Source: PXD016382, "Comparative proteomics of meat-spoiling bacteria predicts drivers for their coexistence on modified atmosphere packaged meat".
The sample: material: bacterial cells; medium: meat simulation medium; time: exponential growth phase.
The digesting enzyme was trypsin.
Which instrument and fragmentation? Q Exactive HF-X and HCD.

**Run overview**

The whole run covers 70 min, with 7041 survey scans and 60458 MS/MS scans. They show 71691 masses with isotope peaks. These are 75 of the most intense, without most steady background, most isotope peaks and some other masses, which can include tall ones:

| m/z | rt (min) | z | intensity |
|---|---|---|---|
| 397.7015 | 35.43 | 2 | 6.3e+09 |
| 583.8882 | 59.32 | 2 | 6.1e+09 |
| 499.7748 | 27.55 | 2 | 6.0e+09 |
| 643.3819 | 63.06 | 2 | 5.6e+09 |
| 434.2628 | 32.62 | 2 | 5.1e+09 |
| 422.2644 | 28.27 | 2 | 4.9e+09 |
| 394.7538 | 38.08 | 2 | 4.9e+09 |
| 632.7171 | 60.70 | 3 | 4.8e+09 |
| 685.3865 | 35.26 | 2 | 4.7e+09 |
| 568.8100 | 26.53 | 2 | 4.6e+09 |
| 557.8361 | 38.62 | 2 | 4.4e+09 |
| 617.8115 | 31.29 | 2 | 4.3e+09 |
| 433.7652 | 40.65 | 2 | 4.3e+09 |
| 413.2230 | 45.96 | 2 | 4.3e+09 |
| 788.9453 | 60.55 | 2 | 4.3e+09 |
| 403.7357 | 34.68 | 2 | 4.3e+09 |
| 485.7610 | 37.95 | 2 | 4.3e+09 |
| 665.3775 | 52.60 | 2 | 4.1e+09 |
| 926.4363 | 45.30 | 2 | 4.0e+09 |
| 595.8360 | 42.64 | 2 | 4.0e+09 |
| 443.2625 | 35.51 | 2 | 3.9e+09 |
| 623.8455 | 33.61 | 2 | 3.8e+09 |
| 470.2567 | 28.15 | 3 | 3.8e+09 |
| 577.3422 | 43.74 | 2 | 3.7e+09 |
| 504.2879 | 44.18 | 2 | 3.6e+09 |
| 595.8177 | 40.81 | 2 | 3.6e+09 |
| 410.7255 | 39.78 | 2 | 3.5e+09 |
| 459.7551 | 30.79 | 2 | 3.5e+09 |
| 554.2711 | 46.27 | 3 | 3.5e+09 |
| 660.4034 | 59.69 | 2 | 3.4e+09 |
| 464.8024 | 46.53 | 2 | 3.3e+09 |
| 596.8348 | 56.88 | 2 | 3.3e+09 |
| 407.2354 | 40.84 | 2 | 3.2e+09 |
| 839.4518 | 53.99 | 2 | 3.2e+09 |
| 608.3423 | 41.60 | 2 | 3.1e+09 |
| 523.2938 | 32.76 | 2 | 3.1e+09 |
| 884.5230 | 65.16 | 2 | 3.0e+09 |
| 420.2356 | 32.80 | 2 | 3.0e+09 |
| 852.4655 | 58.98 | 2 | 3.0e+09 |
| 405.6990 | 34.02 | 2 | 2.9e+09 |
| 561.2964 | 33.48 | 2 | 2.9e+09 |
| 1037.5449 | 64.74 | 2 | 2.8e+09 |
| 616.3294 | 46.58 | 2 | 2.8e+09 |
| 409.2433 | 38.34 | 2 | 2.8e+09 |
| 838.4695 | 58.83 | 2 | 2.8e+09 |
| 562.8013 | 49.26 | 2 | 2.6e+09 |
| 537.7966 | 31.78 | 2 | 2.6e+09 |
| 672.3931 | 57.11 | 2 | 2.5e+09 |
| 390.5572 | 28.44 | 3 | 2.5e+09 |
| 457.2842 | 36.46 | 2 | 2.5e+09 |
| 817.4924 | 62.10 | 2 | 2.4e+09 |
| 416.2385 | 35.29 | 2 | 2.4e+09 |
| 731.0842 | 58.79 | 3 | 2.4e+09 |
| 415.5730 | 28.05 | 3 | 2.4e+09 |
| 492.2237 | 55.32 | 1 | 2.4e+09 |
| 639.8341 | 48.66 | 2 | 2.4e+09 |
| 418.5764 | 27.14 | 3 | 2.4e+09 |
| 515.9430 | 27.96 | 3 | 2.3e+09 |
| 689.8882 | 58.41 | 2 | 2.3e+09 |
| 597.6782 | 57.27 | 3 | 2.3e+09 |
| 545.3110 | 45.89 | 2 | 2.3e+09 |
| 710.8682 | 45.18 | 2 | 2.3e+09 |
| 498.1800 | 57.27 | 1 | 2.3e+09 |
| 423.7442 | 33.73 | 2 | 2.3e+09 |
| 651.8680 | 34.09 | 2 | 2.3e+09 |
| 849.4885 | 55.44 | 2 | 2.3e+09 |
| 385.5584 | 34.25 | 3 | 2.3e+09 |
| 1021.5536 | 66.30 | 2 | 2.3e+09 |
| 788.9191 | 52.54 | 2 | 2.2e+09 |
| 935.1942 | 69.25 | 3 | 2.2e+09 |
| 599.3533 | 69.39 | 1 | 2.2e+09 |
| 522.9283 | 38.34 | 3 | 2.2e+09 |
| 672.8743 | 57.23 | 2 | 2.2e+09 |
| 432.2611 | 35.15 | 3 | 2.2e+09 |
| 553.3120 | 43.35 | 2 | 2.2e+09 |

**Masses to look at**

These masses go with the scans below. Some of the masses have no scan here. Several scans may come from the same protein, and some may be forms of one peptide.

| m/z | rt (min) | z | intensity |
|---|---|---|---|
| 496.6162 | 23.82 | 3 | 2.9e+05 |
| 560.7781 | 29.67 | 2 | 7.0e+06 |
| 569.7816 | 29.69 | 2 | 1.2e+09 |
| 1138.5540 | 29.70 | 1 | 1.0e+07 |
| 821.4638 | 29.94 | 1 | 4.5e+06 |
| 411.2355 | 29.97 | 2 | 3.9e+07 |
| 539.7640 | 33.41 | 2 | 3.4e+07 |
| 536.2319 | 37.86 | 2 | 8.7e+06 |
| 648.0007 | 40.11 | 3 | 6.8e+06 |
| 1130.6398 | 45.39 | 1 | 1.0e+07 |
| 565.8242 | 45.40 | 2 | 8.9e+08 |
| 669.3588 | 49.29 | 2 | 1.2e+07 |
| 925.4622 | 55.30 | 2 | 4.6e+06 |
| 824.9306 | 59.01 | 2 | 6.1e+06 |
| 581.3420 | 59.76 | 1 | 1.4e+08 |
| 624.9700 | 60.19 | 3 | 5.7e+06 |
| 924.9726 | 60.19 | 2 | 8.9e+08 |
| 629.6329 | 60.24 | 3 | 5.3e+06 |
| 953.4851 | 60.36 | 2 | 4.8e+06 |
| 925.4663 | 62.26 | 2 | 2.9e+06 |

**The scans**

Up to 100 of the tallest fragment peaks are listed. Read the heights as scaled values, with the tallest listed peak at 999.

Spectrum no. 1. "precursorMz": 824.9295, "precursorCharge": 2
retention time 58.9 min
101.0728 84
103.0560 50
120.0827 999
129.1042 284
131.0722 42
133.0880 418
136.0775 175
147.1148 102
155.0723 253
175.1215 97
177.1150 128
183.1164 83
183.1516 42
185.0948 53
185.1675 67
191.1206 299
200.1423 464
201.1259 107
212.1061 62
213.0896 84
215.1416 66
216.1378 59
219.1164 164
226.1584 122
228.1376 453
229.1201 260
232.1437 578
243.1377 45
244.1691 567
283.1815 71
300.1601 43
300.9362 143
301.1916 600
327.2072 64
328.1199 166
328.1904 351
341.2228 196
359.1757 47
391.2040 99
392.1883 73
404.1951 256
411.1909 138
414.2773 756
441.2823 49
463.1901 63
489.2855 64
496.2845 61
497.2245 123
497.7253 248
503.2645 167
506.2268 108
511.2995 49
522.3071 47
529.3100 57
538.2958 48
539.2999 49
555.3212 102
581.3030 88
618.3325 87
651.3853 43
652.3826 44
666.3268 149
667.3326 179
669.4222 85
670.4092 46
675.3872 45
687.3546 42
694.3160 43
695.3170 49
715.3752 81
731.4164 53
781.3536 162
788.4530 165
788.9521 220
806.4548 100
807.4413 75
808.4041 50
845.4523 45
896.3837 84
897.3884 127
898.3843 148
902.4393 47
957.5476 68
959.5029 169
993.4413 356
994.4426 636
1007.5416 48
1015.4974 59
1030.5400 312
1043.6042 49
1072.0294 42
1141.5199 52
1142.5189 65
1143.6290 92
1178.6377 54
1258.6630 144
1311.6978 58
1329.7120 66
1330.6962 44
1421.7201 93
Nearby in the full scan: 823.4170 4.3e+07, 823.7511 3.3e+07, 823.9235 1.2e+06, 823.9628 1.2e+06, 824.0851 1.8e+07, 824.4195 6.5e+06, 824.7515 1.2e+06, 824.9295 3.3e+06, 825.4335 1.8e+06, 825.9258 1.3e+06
Fragment ions:
175.1215 → y1
489.2855 → y4
618.3325 → y5
731.4164 → y6
845.4523 → y7
959.5029 → y8
1030.5400 → y9
1143.6290 → y10
1258.6630 → y11
1421.7201 → y12
228.1376 → b2
391.2040 → b3
506.2268 → b4
200.1423 → a2
136.0775 → imm. Y
Hits:
1. NLYDIANNLESNLR	confident, 99%
Source protein: UPF0342 protein BTBSAS_90085 (yheA, A0A1D2L2L8)

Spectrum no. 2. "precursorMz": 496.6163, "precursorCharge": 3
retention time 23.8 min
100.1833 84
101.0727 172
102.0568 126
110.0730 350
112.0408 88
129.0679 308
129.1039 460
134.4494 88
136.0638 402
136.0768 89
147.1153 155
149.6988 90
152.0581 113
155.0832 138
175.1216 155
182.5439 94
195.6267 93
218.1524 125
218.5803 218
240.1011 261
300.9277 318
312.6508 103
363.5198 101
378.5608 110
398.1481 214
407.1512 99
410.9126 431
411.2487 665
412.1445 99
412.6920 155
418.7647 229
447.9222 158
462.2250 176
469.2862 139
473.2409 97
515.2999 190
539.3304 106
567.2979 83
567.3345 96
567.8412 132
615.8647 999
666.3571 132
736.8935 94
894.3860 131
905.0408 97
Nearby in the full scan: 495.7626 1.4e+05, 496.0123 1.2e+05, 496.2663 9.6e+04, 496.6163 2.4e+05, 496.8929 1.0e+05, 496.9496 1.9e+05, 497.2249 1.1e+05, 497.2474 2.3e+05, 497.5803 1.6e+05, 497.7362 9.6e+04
Fragment ions: none made
Hits: no peptide assigned

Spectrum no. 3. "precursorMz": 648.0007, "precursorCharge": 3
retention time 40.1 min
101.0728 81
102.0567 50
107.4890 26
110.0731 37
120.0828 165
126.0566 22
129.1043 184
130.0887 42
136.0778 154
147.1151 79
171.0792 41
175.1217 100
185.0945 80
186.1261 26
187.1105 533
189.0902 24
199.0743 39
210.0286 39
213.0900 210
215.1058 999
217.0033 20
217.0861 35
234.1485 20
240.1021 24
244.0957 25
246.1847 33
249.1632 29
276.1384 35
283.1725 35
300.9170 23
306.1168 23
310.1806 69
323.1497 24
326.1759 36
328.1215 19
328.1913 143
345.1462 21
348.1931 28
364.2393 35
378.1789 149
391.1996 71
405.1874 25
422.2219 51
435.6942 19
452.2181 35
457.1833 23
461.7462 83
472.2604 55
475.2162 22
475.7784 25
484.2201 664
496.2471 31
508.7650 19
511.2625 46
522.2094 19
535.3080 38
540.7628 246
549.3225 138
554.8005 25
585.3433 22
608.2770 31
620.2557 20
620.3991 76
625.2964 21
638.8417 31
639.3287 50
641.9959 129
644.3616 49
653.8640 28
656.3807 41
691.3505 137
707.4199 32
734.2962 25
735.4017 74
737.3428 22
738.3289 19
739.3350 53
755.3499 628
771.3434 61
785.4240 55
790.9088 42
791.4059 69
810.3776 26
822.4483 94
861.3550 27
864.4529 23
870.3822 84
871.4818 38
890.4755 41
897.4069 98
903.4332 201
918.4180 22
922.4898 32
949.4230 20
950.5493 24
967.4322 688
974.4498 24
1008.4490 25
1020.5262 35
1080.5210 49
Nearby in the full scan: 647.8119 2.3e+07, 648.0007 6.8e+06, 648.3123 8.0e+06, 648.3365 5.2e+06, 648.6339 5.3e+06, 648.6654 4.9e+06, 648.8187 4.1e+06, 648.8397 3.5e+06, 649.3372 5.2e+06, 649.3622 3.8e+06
Fragment ions:
147.1151 → y1
246.1847 → y2
707.4199 → y6
822.4483 → y7
950.5493 → y8
475.7784 → y8++
653.8640 → y11++
735.4017 → y12++
345.1462 → b3
129.1043 → y1-H2O
130.0887 → y1-NH3
310.1806 → y5-NH3++
790.9088 → y13-NH3++
199.0743 → b2-NH3
328.1215 → b3-NH3
861.3550 → b7-H2O
101.0728 → a1
641.9959 → precursor-H2O+++
102.0567 → imm. E
136.0778 → imm. Y
791.4059 → y13-NH3++ iso1
Hits:
1. QSEQYNELKN(+0.98)AYQVVK	fairly confident, 85%
Source protein: UPF0342 protein BTBSAS_90085 (yheA, A0A1D2L2L8)

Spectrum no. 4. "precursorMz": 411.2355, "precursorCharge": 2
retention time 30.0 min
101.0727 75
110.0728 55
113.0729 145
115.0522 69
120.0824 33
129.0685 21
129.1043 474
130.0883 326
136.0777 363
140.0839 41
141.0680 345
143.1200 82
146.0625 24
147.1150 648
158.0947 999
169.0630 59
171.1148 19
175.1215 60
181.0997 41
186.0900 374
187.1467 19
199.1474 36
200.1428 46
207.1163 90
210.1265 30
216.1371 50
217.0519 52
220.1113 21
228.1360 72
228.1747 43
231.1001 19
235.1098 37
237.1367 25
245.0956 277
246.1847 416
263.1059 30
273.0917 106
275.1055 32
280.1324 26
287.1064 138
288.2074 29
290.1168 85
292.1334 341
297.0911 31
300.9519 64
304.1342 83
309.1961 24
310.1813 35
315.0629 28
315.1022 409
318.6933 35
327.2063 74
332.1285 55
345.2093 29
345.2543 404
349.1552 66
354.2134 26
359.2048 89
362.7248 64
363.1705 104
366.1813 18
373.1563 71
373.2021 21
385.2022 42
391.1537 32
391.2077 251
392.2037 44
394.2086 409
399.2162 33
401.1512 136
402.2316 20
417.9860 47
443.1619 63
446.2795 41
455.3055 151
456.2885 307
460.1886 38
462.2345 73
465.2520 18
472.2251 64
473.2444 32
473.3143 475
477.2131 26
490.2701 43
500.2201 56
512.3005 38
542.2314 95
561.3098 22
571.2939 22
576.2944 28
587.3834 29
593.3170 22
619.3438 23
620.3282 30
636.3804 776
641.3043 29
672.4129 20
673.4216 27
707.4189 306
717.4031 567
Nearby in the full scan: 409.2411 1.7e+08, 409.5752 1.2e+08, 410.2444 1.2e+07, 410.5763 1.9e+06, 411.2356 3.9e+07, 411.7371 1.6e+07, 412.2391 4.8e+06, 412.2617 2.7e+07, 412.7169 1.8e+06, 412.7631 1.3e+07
Against scan 3, the neutral mass is about 1120.52 Da lighter. The peaks in common include scan 3's y1, y2 and y6.
Fragment ions:
147.1150 → y1
246.1847 → y2
345.2543 → y3
473.3143 → y4
636.3804 → y5
318.6933 → y5++
707.4189 → y6
354.2134 → y6++
186.0900 → b2
349.1552 → b3
477.2131 → b4
129.1043 → y1-H2O
130.0883 → y1-NH3
228.1747 → y2-H2O
455.3055 → y4-H2O
456.2885 → y4-NH3
310.1813 → y5-NH3++
169.0630 → b2-NH3
332.1285 → b3-NH3
460.1886 → b4-NH3
158.0947 → a2
402.2316 → precursor-H2O++
199.1474 → int VV
200.1428 → int QV-CO
207.1163 → int AY-CO
228.1360 → int QV
235.1098 → int AY
292.1334 → int YQ
327.2063 → int QVV
363.1705 → int AYQ
490.2701 → int YQVV
101.0727 → imm. Q
136.0777 → imm. Y
Hits:
1. NAYQVVK	confident, 99%
Source protein: UPF0342 protein BTBSAS_90085 (yheA, A0A1D2L2L8)

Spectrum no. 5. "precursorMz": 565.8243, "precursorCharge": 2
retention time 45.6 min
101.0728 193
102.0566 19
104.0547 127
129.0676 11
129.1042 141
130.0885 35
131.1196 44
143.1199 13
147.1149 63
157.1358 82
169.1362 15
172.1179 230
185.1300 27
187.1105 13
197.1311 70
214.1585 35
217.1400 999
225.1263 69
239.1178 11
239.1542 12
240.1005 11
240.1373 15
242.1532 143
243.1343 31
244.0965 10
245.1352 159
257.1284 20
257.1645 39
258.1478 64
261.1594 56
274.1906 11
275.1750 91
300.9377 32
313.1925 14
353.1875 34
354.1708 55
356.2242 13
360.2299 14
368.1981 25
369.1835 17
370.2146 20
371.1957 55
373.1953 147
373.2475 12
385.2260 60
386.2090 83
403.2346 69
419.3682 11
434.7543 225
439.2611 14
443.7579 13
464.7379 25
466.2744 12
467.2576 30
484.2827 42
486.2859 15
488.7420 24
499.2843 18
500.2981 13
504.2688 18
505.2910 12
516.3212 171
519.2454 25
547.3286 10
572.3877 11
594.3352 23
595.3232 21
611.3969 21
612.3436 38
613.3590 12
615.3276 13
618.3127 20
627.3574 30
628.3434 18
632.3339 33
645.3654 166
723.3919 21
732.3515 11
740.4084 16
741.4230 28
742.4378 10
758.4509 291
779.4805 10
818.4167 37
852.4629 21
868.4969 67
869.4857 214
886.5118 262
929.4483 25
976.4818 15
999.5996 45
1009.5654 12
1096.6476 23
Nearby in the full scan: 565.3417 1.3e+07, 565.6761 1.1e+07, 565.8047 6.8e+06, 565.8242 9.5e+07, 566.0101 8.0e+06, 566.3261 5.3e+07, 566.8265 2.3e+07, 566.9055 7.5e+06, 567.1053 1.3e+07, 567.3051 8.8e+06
Fragment ions:
147.1149 → y1
275.1750 → y2
403.2346 → y3
516.3212 → y4
645.3654 → y5
758.4509 → y6
886.5118 → y7
443.7579 → y7++
999.5996 → y8
500.2981 → y8++
245.1352 → b2
373.1953 → b3
486.2859 → b4
615.3276 → b5
129.1042 → y1-H2O
130.0885 → y1-NH3
257.1645 → y2-H2O
258.1478 → y2-NH3
385.2260 → y3-H2O
386.2090 → y3-NH3
627.3574 → y5-H2O
628.3434 → y5-NH3
741.4230 → y6-NH3
868.4969 → y7-H2O
869.4857 → y7-NH3
434.7543 → y7-H2O++
217.1400 → a2
214.1585 → int IQ-CO
242.1532 → int IQ
257.1284 → int QQ
353.1875 → int QLE-H2O
356.2242 → int LEL
370.2146 → int LQQ
371.1957 → int QLE
484.2827 → int IQLE
101.0728 → imm. Q
102.0566 → imm. E
104.0547 → imm. M
Hits:
1. MIQLELQQK	confident, 99%
Source protein: UPF0342 protein BTBSAS_90085 (yheA, A0A1D2L2L8)
Likely interfering peptide: AIQWLEENK, 2+, precursor 565.80. Ions: b2 185.1300, y2 261.1594, b3 313.1925, y4 519.2454, y5 632.3339, y6 818.4167

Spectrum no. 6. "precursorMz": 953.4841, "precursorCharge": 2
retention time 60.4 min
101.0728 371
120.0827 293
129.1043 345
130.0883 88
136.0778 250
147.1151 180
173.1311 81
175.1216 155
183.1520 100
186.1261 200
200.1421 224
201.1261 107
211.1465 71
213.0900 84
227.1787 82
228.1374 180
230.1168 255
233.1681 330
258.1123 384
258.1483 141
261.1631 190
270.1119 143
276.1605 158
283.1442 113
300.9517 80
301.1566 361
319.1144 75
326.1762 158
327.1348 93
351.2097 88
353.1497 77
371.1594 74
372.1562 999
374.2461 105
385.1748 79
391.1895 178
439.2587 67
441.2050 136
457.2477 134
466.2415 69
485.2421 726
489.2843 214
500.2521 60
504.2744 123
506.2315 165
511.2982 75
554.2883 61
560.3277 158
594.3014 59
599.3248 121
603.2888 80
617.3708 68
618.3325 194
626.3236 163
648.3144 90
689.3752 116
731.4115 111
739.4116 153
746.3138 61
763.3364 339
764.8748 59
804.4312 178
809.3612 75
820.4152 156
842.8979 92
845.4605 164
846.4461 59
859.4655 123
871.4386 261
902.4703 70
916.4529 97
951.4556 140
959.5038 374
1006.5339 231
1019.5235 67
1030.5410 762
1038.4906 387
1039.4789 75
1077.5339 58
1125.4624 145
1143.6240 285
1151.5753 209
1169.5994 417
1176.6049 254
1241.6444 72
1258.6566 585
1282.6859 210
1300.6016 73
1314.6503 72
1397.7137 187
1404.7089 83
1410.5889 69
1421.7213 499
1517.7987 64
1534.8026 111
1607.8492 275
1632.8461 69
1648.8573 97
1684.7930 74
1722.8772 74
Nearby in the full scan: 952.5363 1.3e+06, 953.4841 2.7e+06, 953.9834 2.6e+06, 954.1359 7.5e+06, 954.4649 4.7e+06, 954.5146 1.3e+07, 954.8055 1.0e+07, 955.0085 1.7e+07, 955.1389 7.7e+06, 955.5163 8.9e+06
Relative to scan 1, the neutral mass is about 257.11 Da heavier. Recurring here: scan 1's y5, y6, y7, y8, y9, y10, y11 and y12. Shifted by that mass: that scan's b2 to 485.2421 (b4 here), b4 to 763.3364 (b6 here).
Fragment ions:
175.1216 → y1
489.2843 → y4
618.3325 → y5
731.4115 → y6
845.4605 → y7
959.5038 → y8
1030.5410 → y9
1143.6240 → y10
1258.6566 → y11
1421.7213 → y12
1534.8026 → y13
1648.8573 → y14
258.1123 → b2
372.1562 → b3
485.2421 → b4
763.3364 → b6
746.3138 → b6-NH3
101.0728 → a1
230.1168 → a2
457.2477 → a4
506.2315 → int NLYD
136.0778 → imm. Y
Hits:
1. (+57.02)-AENLYDIANNLESNLR	leaning, 70%
Source protein: UPF0342 protein BTBSAS_90085 (yheA, A0A1D2L2L8), if the peptide is right

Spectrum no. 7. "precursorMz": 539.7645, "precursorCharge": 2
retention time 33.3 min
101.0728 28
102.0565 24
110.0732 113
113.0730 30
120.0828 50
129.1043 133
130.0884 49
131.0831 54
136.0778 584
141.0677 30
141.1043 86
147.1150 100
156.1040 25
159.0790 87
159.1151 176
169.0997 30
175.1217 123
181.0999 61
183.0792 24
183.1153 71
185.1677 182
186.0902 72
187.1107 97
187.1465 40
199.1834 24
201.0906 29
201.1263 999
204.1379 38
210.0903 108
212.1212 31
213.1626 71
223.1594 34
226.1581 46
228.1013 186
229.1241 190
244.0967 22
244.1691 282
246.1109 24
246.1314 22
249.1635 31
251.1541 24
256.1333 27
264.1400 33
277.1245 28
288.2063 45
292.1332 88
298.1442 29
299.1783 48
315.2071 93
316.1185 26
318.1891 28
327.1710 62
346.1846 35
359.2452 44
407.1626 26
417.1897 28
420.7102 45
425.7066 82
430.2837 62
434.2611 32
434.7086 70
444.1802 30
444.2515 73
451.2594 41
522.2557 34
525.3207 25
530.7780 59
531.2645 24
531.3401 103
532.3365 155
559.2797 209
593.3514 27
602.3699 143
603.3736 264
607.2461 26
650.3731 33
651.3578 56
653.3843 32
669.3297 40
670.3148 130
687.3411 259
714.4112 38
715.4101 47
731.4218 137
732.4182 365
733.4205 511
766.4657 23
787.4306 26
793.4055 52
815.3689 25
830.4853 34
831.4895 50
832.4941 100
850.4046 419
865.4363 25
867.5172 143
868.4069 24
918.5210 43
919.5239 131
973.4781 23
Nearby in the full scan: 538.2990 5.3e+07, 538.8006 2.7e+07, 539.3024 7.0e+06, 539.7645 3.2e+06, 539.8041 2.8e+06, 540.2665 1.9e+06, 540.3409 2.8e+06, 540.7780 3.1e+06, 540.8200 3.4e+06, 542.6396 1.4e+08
Fragment ions:
147.1150 → y1
244.1691 → y2
315.2071 → y3
444.2515 → y4
559.2797 → y5
687.3411 → y6
850.4046 → y7
425.7066 → y7++
229.1241 → b2
129.1043 → y1-H2O
130.0884 → y1-NH3
226.1581 → y2-H2O
669.3297 → y6-H2O
670.3148 → y6-NH3
417.1897 → y7-NH3++
201.1263 → a2
298.1442 → int EAP
316.1185 → int DEA
407.1626 → int YQD
444.1802 → int QDEA
101.0728 → imm. Q
102.0565 → imm. E
136.0778 → imm. Y
Hits:
1. DLYQDEAPK	confident, 99%
Source protein: UPF0342 protein BTBSAS_90085 (yheA, A0A1D2L2L8)
Likely interfering peptide: ASSVEATAAIR, 2+, precursor 538.30. Ions: b2 159.0790, y1 175.1217, b3 246.1109, y2 288.2063, y3 359.2452, y4 430.2837, y6 602.3699, y8 830.4853

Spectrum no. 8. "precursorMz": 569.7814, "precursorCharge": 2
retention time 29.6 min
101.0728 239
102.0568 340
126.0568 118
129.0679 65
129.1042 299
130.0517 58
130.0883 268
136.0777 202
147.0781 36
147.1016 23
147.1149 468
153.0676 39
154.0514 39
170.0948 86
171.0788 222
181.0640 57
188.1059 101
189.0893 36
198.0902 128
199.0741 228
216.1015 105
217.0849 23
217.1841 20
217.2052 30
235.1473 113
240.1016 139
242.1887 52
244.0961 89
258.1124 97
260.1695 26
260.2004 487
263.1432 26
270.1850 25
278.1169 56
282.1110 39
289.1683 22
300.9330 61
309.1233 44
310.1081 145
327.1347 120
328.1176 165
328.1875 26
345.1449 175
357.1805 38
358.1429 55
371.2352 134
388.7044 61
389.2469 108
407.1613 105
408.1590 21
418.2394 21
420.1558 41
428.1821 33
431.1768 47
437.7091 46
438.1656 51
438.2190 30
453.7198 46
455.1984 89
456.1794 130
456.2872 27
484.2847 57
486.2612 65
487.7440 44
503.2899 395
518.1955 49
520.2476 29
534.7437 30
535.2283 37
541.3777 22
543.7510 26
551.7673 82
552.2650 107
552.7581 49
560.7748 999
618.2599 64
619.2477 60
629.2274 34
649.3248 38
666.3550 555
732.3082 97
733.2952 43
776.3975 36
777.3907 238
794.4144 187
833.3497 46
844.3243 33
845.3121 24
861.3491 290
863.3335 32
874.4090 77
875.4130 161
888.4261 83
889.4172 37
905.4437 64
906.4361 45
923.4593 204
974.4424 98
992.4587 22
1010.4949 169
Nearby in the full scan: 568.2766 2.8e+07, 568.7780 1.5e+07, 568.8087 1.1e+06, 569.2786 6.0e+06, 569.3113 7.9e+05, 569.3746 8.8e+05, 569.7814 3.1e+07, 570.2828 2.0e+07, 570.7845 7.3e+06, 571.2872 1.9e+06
Fragment ions:
147.1149 → y1
260.2004 → y2
389.2469 → y3
503.2899 → y4
666.3550 → y5
794.4144 → y6
923.4593 → y7
1010.4949 → y8
216.1015 → b2
345.1449 → b3
129.1042 → y1-H2O
130.0883 → y1-NH3
242.1887 → y2-H2O
371.2352 → y3-H2O
486.2612 → y4-NH3
649.3248 → y5-NH3
776.3975 → y6-H2O
777.3907 → y6-NH3
388.7044 → y6-H2O++
905.4437 → y7-H2O
906.4361 → y7-NH3
453.7198 → y7-NH3++
198.0902 → b2-H2O
199.0741 → b2-NH3
327.1347 → b3-H2O
328.1176 → b3-NH3
455.1984 → b4-H2O
456.1794 → b4-NH3
618.2599 → b5-H2O
619.2477 → b5-NH3
732.3082 → b6-H2O
733.2952 → b6-NH3
861.3491 → b7-H2O
974.4424 → b8-H2O
101.0728 → a1
188.1059 → a2
560.7748 → precursor-H2O++
189.0893 → int SE-CO
217.0849 → int SE
240.1016 → int EQ-H2O
244.0961 → int NE
258.1124 → int EQ
278.1169 → int YN
357.1805 → int NEL
407.1613 → int YNE
520.2476 → int YNEL
102.0568 → imm. E
136.0777 → imm. Y
Hits:
1. QSEQYNELK	confident, 99%
Source protein: UPF0342 protein BTBSAS_90085 (yheA, A0A1D2L2L8)

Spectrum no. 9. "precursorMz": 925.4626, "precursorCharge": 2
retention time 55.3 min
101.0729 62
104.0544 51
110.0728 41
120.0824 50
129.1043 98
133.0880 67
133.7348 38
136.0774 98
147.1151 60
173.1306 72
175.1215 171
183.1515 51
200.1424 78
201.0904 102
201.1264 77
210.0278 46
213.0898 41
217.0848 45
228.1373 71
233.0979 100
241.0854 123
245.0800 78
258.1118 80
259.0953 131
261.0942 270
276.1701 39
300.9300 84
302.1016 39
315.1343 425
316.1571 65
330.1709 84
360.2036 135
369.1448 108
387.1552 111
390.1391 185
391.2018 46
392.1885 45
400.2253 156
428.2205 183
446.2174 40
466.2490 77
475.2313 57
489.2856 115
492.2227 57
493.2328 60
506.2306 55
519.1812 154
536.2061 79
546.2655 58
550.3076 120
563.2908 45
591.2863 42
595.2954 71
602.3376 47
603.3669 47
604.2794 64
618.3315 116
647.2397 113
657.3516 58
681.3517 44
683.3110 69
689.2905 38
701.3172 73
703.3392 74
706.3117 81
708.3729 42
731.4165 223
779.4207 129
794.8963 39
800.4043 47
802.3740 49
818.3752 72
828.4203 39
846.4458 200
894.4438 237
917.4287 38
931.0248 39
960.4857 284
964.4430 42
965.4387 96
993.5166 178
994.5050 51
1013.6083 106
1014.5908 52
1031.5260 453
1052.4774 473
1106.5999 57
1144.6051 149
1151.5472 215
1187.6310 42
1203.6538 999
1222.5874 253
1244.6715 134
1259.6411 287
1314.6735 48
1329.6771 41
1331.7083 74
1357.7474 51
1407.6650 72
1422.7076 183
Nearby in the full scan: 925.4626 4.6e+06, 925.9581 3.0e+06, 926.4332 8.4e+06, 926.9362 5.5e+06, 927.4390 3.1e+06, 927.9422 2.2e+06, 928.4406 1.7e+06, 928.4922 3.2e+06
Against scan 1, this peptide measures about 201.07 Da heavier. The peaks in common include that scan's y1, y4, y5 and y6.
Fragment ions:
175.1215 → y1
489.2856 → y4
618.3315 → y5
731.4165 → y6
846.4458 → y7
960.4857 → y8
1031.5260 → y9
1144.6051 → y10
1259.6411 → y11
1422.7076 → y12
201.0904 → b2
315.1343 → b3
428.2205 → b4
591.2863 → b5
706.3117 → b6
703.3392 → y12-NH3++
689.2905 → b6-NH3
802.3740 → b7-NH3
400.2253 → a4
563.2908 → a5
330.1709 → int LES
391.2018 → int NLY
392.1885 → int LYD
506.2306 → int NLYD
136.0774 → imm. Y
Hits:
1. AENLYDIANN(+0.98)LESNLR	confident, 98%
Source protein: UPF0342 protein BTBSAS_90085 (yheA, A0A1D2L2L8)

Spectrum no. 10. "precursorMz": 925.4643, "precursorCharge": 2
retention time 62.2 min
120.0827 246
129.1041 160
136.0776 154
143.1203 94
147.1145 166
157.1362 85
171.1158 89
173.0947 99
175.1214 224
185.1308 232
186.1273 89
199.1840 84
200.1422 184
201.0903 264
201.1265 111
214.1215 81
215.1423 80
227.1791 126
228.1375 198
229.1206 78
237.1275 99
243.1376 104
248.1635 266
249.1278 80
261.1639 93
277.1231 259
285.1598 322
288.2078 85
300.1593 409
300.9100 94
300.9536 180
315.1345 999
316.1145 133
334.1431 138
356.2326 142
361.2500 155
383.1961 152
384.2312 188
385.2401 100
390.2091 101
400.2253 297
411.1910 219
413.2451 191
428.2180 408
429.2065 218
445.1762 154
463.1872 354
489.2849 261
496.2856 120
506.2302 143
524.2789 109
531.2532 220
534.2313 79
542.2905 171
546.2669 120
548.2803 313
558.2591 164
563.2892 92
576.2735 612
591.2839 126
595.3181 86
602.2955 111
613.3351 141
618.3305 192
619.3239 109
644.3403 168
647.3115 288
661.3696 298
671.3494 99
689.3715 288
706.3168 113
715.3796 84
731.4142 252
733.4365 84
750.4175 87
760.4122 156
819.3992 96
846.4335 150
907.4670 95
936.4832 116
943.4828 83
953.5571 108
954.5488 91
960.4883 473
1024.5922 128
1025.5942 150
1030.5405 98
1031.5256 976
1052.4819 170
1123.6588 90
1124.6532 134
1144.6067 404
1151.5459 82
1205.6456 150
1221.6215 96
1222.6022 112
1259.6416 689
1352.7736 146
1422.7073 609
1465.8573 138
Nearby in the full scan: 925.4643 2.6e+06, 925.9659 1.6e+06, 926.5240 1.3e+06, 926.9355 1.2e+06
Same precursor as scan 9, but 7 min later. Recurring here: that scan's y4, y5, y6, y8, y9, y10, y11 and y12.
Fragment ions:
175.1214 → y1
288.2078 → y2
489.2849 → y4
618.3305 → y5
731.4142 → y6
960.4883 → y8
1031.5256 → y9
1144.6067 → y10
1259.6416 → y11
1422.7073 → y12
201.0903 → b2
315.1345 → b3
428.2180 → b4
591.2839 → b5
706.3168 → b6
819.3992 → b7
411.1910 → b4-NH3
173.0947 → a2
400.2253 → a4
563.2892 → a5
300.1593 → int DIA
506.2302 → int NLYD
136.0776 → imm. Y
Hits:
1. AENLYDIANN(+0.98)LESNLR	fairly confident, 95%
Source protein: UPF0342 protein BTBSAS_90085 (yheA, A0A1D2L2L8)

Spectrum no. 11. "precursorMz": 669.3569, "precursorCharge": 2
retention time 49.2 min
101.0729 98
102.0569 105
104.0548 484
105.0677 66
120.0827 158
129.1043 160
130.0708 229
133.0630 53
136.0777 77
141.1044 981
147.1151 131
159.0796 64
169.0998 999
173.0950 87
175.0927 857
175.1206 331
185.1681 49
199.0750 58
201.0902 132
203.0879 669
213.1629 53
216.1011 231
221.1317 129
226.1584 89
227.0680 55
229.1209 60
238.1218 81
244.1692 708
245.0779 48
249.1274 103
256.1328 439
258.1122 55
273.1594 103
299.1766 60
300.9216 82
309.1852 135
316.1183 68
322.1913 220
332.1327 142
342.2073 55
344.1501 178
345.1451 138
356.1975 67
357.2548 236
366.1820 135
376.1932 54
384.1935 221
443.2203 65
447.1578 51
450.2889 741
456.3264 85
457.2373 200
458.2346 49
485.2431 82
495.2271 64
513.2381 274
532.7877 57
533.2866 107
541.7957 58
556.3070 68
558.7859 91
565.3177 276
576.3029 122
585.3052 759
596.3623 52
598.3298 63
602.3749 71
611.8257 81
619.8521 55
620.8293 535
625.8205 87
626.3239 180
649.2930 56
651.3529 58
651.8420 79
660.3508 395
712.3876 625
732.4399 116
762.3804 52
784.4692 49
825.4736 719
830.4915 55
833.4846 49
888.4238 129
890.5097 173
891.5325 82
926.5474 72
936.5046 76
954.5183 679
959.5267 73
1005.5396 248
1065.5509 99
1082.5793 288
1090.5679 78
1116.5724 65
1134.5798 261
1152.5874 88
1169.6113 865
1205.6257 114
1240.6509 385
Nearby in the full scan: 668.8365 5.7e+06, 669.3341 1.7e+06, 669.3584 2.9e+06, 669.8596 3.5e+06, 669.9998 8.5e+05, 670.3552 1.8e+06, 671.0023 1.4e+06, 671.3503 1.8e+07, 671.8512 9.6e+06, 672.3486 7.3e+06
Fragment ions:
175.1206 → y1
322.1913 → y2
450.2889 → y3
565.3177 → y4
712.3876 → y5
825.4736 → y6
954.5183 → y7
1082.5793 → y8
541.7957 → y8++
1169.6113 → y9
585.3052 → y9++
1240.6509 → y10
620.8293 → y10++
169.0998 → b2
256.1328 → b3
384.1935 → b4
513.2381 → b5
626.3239 → b6
888.4238 → b8
936.5046 → y7-H2O
1065.5509 → y8-NH3
532.7877 → y8-H2O++
1152.5874 → y9-NH3
576.3029 → y9-H2O++
611.8257 → y10-H2O++
238.1218 → b3-H2O
366.1820 → b4-H2O
495.2271 → b5-H2O
141.1044 → a2
356.1975 → a4
485.2431 → a5
598.3298 → a6
660.3508 → precursor-H2O++
159.0796 → int AS
216.1011 → int SQ
258.1122 → int QE
345.1451 → int SQE
376.1932 → int LFD
458.2346 → int SQEL
101.0729 → imm. Q
102.0569 → imm. E
120.0827 → imm. F
Hits:
1. PASQELFDKFR	confident, 99%
Source protein: UPF0342 protein BTBSAS_90085 (yheA, A0A1D2L2L8)

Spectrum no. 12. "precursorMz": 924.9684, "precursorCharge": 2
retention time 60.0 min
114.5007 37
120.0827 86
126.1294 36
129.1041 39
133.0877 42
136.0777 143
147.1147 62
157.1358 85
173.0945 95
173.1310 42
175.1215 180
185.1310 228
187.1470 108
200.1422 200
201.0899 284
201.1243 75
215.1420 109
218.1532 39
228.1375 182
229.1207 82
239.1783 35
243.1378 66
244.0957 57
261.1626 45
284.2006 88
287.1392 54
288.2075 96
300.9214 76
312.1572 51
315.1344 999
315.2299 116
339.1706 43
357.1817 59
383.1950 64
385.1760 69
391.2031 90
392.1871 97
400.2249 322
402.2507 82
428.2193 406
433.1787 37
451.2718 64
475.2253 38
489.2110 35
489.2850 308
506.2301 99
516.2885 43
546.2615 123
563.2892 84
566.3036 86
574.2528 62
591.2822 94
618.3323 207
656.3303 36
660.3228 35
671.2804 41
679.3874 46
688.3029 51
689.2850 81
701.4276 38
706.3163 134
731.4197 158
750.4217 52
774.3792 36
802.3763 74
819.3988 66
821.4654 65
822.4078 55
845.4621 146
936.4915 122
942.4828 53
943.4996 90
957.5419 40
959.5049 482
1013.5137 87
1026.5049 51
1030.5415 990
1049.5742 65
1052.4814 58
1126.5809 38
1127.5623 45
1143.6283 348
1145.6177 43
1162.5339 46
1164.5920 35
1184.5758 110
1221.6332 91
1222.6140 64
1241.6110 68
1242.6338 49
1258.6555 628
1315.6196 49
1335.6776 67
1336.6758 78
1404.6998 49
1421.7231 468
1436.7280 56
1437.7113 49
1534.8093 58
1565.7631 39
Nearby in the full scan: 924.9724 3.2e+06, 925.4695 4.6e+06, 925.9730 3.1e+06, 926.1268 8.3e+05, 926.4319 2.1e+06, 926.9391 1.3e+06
Against scan 9, the neutral mass is about 0.99 Da lighter. The peaks in common include that scan's b3, b4, b5, b6, y1, y4, y5 and y6. Shifted by that mass: scan 9's y7 to 845.4621, y8 to 959.5049, y9 to 1030.5415, y10 to 1143.6283, y11 to 1258.6555.
Fragment ions:
175.1215 → y1
288.2075 → y2
402.2507 → y3
489.2850 → y4
618.3323 → y5
731.4197 → y6
845.4621 → y7
959.5049 → y8
1030.5415 → y9
1143.6283 → y10
1258.6555 → y11
1421.7231 → y12
1534.8093 → y13
201.0899 → b2
315.1344 → b3
428.2193 → b4
591.2822 → b5
706.3163 → b6
819.3988 → b7
942.4828 → y8-NH3
1013.5137 → y9-NH3
1404.6998 → y12-NH3
688.3029 → b6-H2O
689.2850 → b6-NH3
802.3763 → b7-NH3
173.0945 → a2
287.1392 → a3
400.2249 → a4
563.2892 → a5
200.1422 → int NL-CO
201.1243 → int DI-CO
215.1420 → int LE-CO
228.1375 → int NL
229.1207 → int DI
243.1378 → int LE
244.0957 → int EN
339.1706 → int ENL-H2O
357.1817 → int ENL
391.2031 → int NLY
392.1871 → int LYD
506.2301 → int NLYD
136.0777 → imm. Y
Hits:
1. AENLYDIANNLESNLR	confident, 99%
Source protein: UPF0342 protein BTBSAS_90085 (yheA, A0A1D2L2L8)
Likely interfering peptide: ALVETNGDIDAAIDYLR, 2+, precursor 924.99. Ions: b2 185.1310, b3 284.2006, y3 451.2718, y4 566.3036, y5 679.3874, y6 750.4217, y7 821.4654, y8 936.4915, y9 1049.5742, y11 1221.6332, y12 1335.6776, y13 1436.7280, y14 1565.7631

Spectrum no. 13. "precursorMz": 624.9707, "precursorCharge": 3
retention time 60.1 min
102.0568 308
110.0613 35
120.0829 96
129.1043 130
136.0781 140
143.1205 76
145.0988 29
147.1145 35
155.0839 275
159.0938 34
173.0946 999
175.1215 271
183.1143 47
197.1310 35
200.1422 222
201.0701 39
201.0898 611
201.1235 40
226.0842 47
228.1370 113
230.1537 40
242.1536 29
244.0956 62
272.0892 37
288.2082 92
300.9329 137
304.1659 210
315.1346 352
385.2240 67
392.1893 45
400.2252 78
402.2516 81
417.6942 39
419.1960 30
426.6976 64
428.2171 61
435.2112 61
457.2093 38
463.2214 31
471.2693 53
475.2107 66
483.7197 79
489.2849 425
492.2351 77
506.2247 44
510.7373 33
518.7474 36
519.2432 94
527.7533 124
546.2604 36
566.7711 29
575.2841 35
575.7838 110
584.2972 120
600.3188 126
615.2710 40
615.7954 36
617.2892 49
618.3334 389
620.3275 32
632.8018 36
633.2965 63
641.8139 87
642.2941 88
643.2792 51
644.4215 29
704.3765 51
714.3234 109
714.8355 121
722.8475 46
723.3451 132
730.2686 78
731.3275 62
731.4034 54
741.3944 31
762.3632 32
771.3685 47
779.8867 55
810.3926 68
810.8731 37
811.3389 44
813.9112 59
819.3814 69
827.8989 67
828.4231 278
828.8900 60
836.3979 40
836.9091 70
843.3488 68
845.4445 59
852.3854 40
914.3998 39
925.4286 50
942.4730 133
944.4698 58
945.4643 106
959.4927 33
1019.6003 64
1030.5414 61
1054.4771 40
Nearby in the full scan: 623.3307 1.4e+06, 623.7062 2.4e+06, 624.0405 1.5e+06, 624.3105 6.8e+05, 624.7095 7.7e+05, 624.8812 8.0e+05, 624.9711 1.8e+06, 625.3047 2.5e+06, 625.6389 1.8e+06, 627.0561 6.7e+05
Fragment ions: none made
Hits: no confident match

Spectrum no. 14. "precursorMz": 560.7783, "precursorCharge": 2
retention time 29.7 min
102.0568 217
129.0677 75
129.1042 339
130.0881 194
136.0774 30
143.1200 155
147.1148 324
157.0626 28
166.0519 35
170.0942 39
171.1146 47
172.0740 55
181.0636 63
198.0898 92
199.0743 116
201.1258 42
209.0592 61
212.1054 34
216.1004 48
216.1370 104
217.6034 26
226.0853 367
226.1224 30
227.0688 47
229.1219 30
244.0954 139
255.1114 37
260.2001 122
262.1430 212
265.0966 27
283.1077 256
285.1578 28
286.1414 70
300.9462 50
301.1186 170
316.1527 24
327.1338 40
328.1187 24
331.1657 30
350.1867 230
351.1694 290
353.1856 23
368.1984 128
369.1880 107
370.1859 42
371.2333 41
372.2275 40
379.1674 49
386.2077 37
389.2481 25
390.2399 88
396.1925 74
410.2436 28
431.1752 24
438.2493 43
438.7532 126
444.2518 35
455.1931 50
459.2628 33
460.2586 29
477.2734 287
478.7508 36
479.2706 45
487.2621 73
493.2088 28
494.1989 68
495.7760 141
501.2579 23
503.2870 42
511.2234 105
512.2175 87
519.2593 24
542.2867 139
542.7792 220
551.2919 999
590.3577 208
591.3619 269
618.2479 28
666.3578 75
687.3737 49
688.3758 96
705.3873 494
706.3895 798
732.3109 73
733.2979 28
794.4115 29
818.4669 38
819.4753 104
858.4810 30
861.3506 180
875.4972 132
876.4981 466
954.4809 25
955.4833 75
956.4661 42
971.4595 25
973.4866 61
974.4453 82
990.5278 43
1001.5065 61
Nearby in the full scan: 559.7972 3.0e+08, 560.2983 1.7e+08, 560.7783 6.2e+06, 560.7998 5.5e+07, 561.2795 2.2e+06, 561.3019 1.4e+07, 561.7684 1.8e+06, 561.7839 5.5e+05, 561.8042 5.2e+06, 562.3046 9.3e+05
Fragment ions:
147.1148 → y1
260.2001 → y2
389.2481 → y3
503.2870 → y4
666.3578 → y5
794.4115 → y6
216.1004 → b2
327.1338 → b3
455.1931 → b4
732.3109 → b6
861.3506 → b7
974.4453 → b8
129.1042 → y1-H2O
130.0881 → y1-NH3
371.2333 → y3-H2O
198.0898 → b2-H2O
199.0743 → b2-NH3
102.0568 → imm. E
136.0774 → imm. Y
Hits:
1. QSE(-18.01)QYNELK	doubtful, 35%
Source protein: UPF0342 protein BTBSAS_90085 (yheA, A0A1D2L2L8), if the peptide is right

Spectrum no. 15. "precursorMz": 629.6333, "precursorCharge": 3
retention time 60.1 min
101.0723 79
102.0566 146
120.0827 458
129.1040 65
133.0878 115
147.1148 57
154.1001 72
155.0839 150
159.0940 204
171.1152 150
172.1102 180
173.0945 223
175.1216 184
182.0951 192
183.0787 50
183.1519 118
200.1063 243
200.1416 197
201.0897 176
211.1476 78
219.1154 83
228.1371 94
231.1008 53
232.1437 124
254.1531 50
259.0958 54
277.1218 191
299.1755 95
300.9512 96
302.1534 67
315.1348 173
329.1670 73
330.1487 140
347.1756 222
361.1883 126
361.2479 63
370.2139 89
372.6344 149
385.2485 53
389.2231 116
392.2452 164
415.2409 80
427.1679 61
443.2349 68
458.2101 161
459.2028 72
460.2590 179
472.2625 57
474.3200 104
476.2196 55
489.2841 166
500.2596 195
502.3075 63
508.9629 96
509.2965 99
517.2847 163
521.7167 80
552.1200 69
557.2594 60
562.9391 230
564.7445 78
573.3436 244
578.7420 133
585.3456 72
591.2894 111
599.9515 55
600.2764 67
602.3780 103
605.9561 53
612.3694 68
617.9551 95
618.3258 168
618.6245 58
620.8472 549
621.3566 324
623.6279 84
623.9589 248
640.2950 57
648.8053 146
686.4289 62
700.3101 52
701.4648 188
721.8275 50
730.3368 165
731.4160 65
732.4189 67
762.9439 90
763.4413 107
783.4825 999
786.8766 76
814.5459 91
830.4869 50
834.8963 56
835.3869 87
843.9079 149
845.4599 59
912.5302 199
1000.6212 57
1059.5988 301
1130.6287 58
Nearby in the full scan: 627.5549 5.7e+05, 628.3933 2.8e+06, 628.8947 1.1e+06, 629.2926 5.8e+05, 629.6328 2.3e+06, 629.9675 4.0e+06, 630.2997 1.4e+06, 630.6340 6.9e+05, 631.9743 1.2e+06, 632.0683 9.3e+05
Compared with scan 12, the neutral mass is about 37.96 Da heavier. Shared peaks include scan 12's b2, b3, b5, y1, y4, y5, y6 and y7.
Fragment ions:
175.1216 → y1
489.2841 → y4
618.3258 → y5
731.4160 → y6
845.4599 → y7
648.8053 → y11++
730.3368 → y12++
786.8766 → y13++
843.9079 → y14++
562.9391 → y14+++
605.9561 → y15+++
201.0897 → b2
315.1348 → b3
591.2894 → b5
472.2625 → y4-NH3
640.2950 → y11-NH3++
721.8275 → y12-NH3++
834.8963 → y14-H2O++
835.3869 → y14-NH3++
183.0787 → b2-H2O
173.0945 → a2
623.6279 → precursor-H2O+++
623.9589 → precursor-NH3+++
102.0566 → imm. E
Hits:
1. AENLYDIANNLESNLR plus a calcium ion in place of two protons (+37.947 Da), site not determined	fairly confident, 90%
Source protein: UPF0342 protein BTBSAS_90085 (yheA, A0A1D2L2L8)

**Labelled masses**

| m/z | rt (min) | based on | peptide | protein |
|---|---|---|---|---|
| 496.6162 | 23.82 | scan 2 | not assigned | - |
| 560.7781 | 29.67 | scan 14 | QSE(-18.01)QYNELK (only a guess) | yheA, if the peptide is right |
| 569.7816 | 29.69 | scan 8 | QSEQYNELK | yheA |
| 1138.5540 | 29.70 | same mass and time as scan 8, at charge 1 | QSEQYNELK | yheA |
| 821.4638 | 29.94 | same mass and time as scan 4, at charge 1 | NAYQVVK | yheA |
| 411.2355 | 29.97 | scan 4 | NAYQVVK | yheA |
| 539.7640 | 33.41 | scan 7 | DLYQDEAPK | yheA |
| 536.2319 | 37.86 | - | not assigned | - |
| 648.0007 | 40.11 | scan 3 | QSEQYNELKN(+0.98)AYQVVK | yheA |
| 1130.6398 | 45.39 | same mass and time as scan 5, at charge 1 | MIQLELQQK | yheA |
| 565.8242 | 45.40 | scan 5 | MIQLELQQK | yheA |
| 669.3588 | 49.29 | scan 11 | PASQELFDKFR | yheA |
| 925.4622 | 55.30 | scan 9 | AENLYDIANN(+0.98)LESNLR | yheA |
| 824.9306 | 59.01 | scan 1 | NLYDIANNLESNLR | yheA |
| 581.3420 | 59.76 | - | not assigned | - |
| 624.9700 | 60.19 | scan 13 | not assigned | - |
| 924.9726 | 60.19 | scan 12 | AENLYDIANNLESNLR | yheA |
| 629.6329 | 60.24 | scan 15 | AENLYDIANNLESNLR plus a calcium ion in place of two protons (+37.947 Da), site not determined | yheA |
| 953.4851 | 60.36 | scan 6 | (+57.02)-AENLYDIANNLESNLR (uncertain) | yheA, if the peptide is right |
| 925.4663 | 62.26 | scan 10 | AENLYDIANN(+0.98)LESNLR | yheA |

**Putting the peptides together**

- Scans 1, 3, 4, 5, 7, 8, 9, 10, 11, 12 and 15: 8 peptides of UPF0342 protein BTBSAS_90085 (yheA, A0A1D2L2L8). These scans cover residues 2-33, 36-55 and 110-118 of its 119 residues. Scans 6 and 14 may belong here too.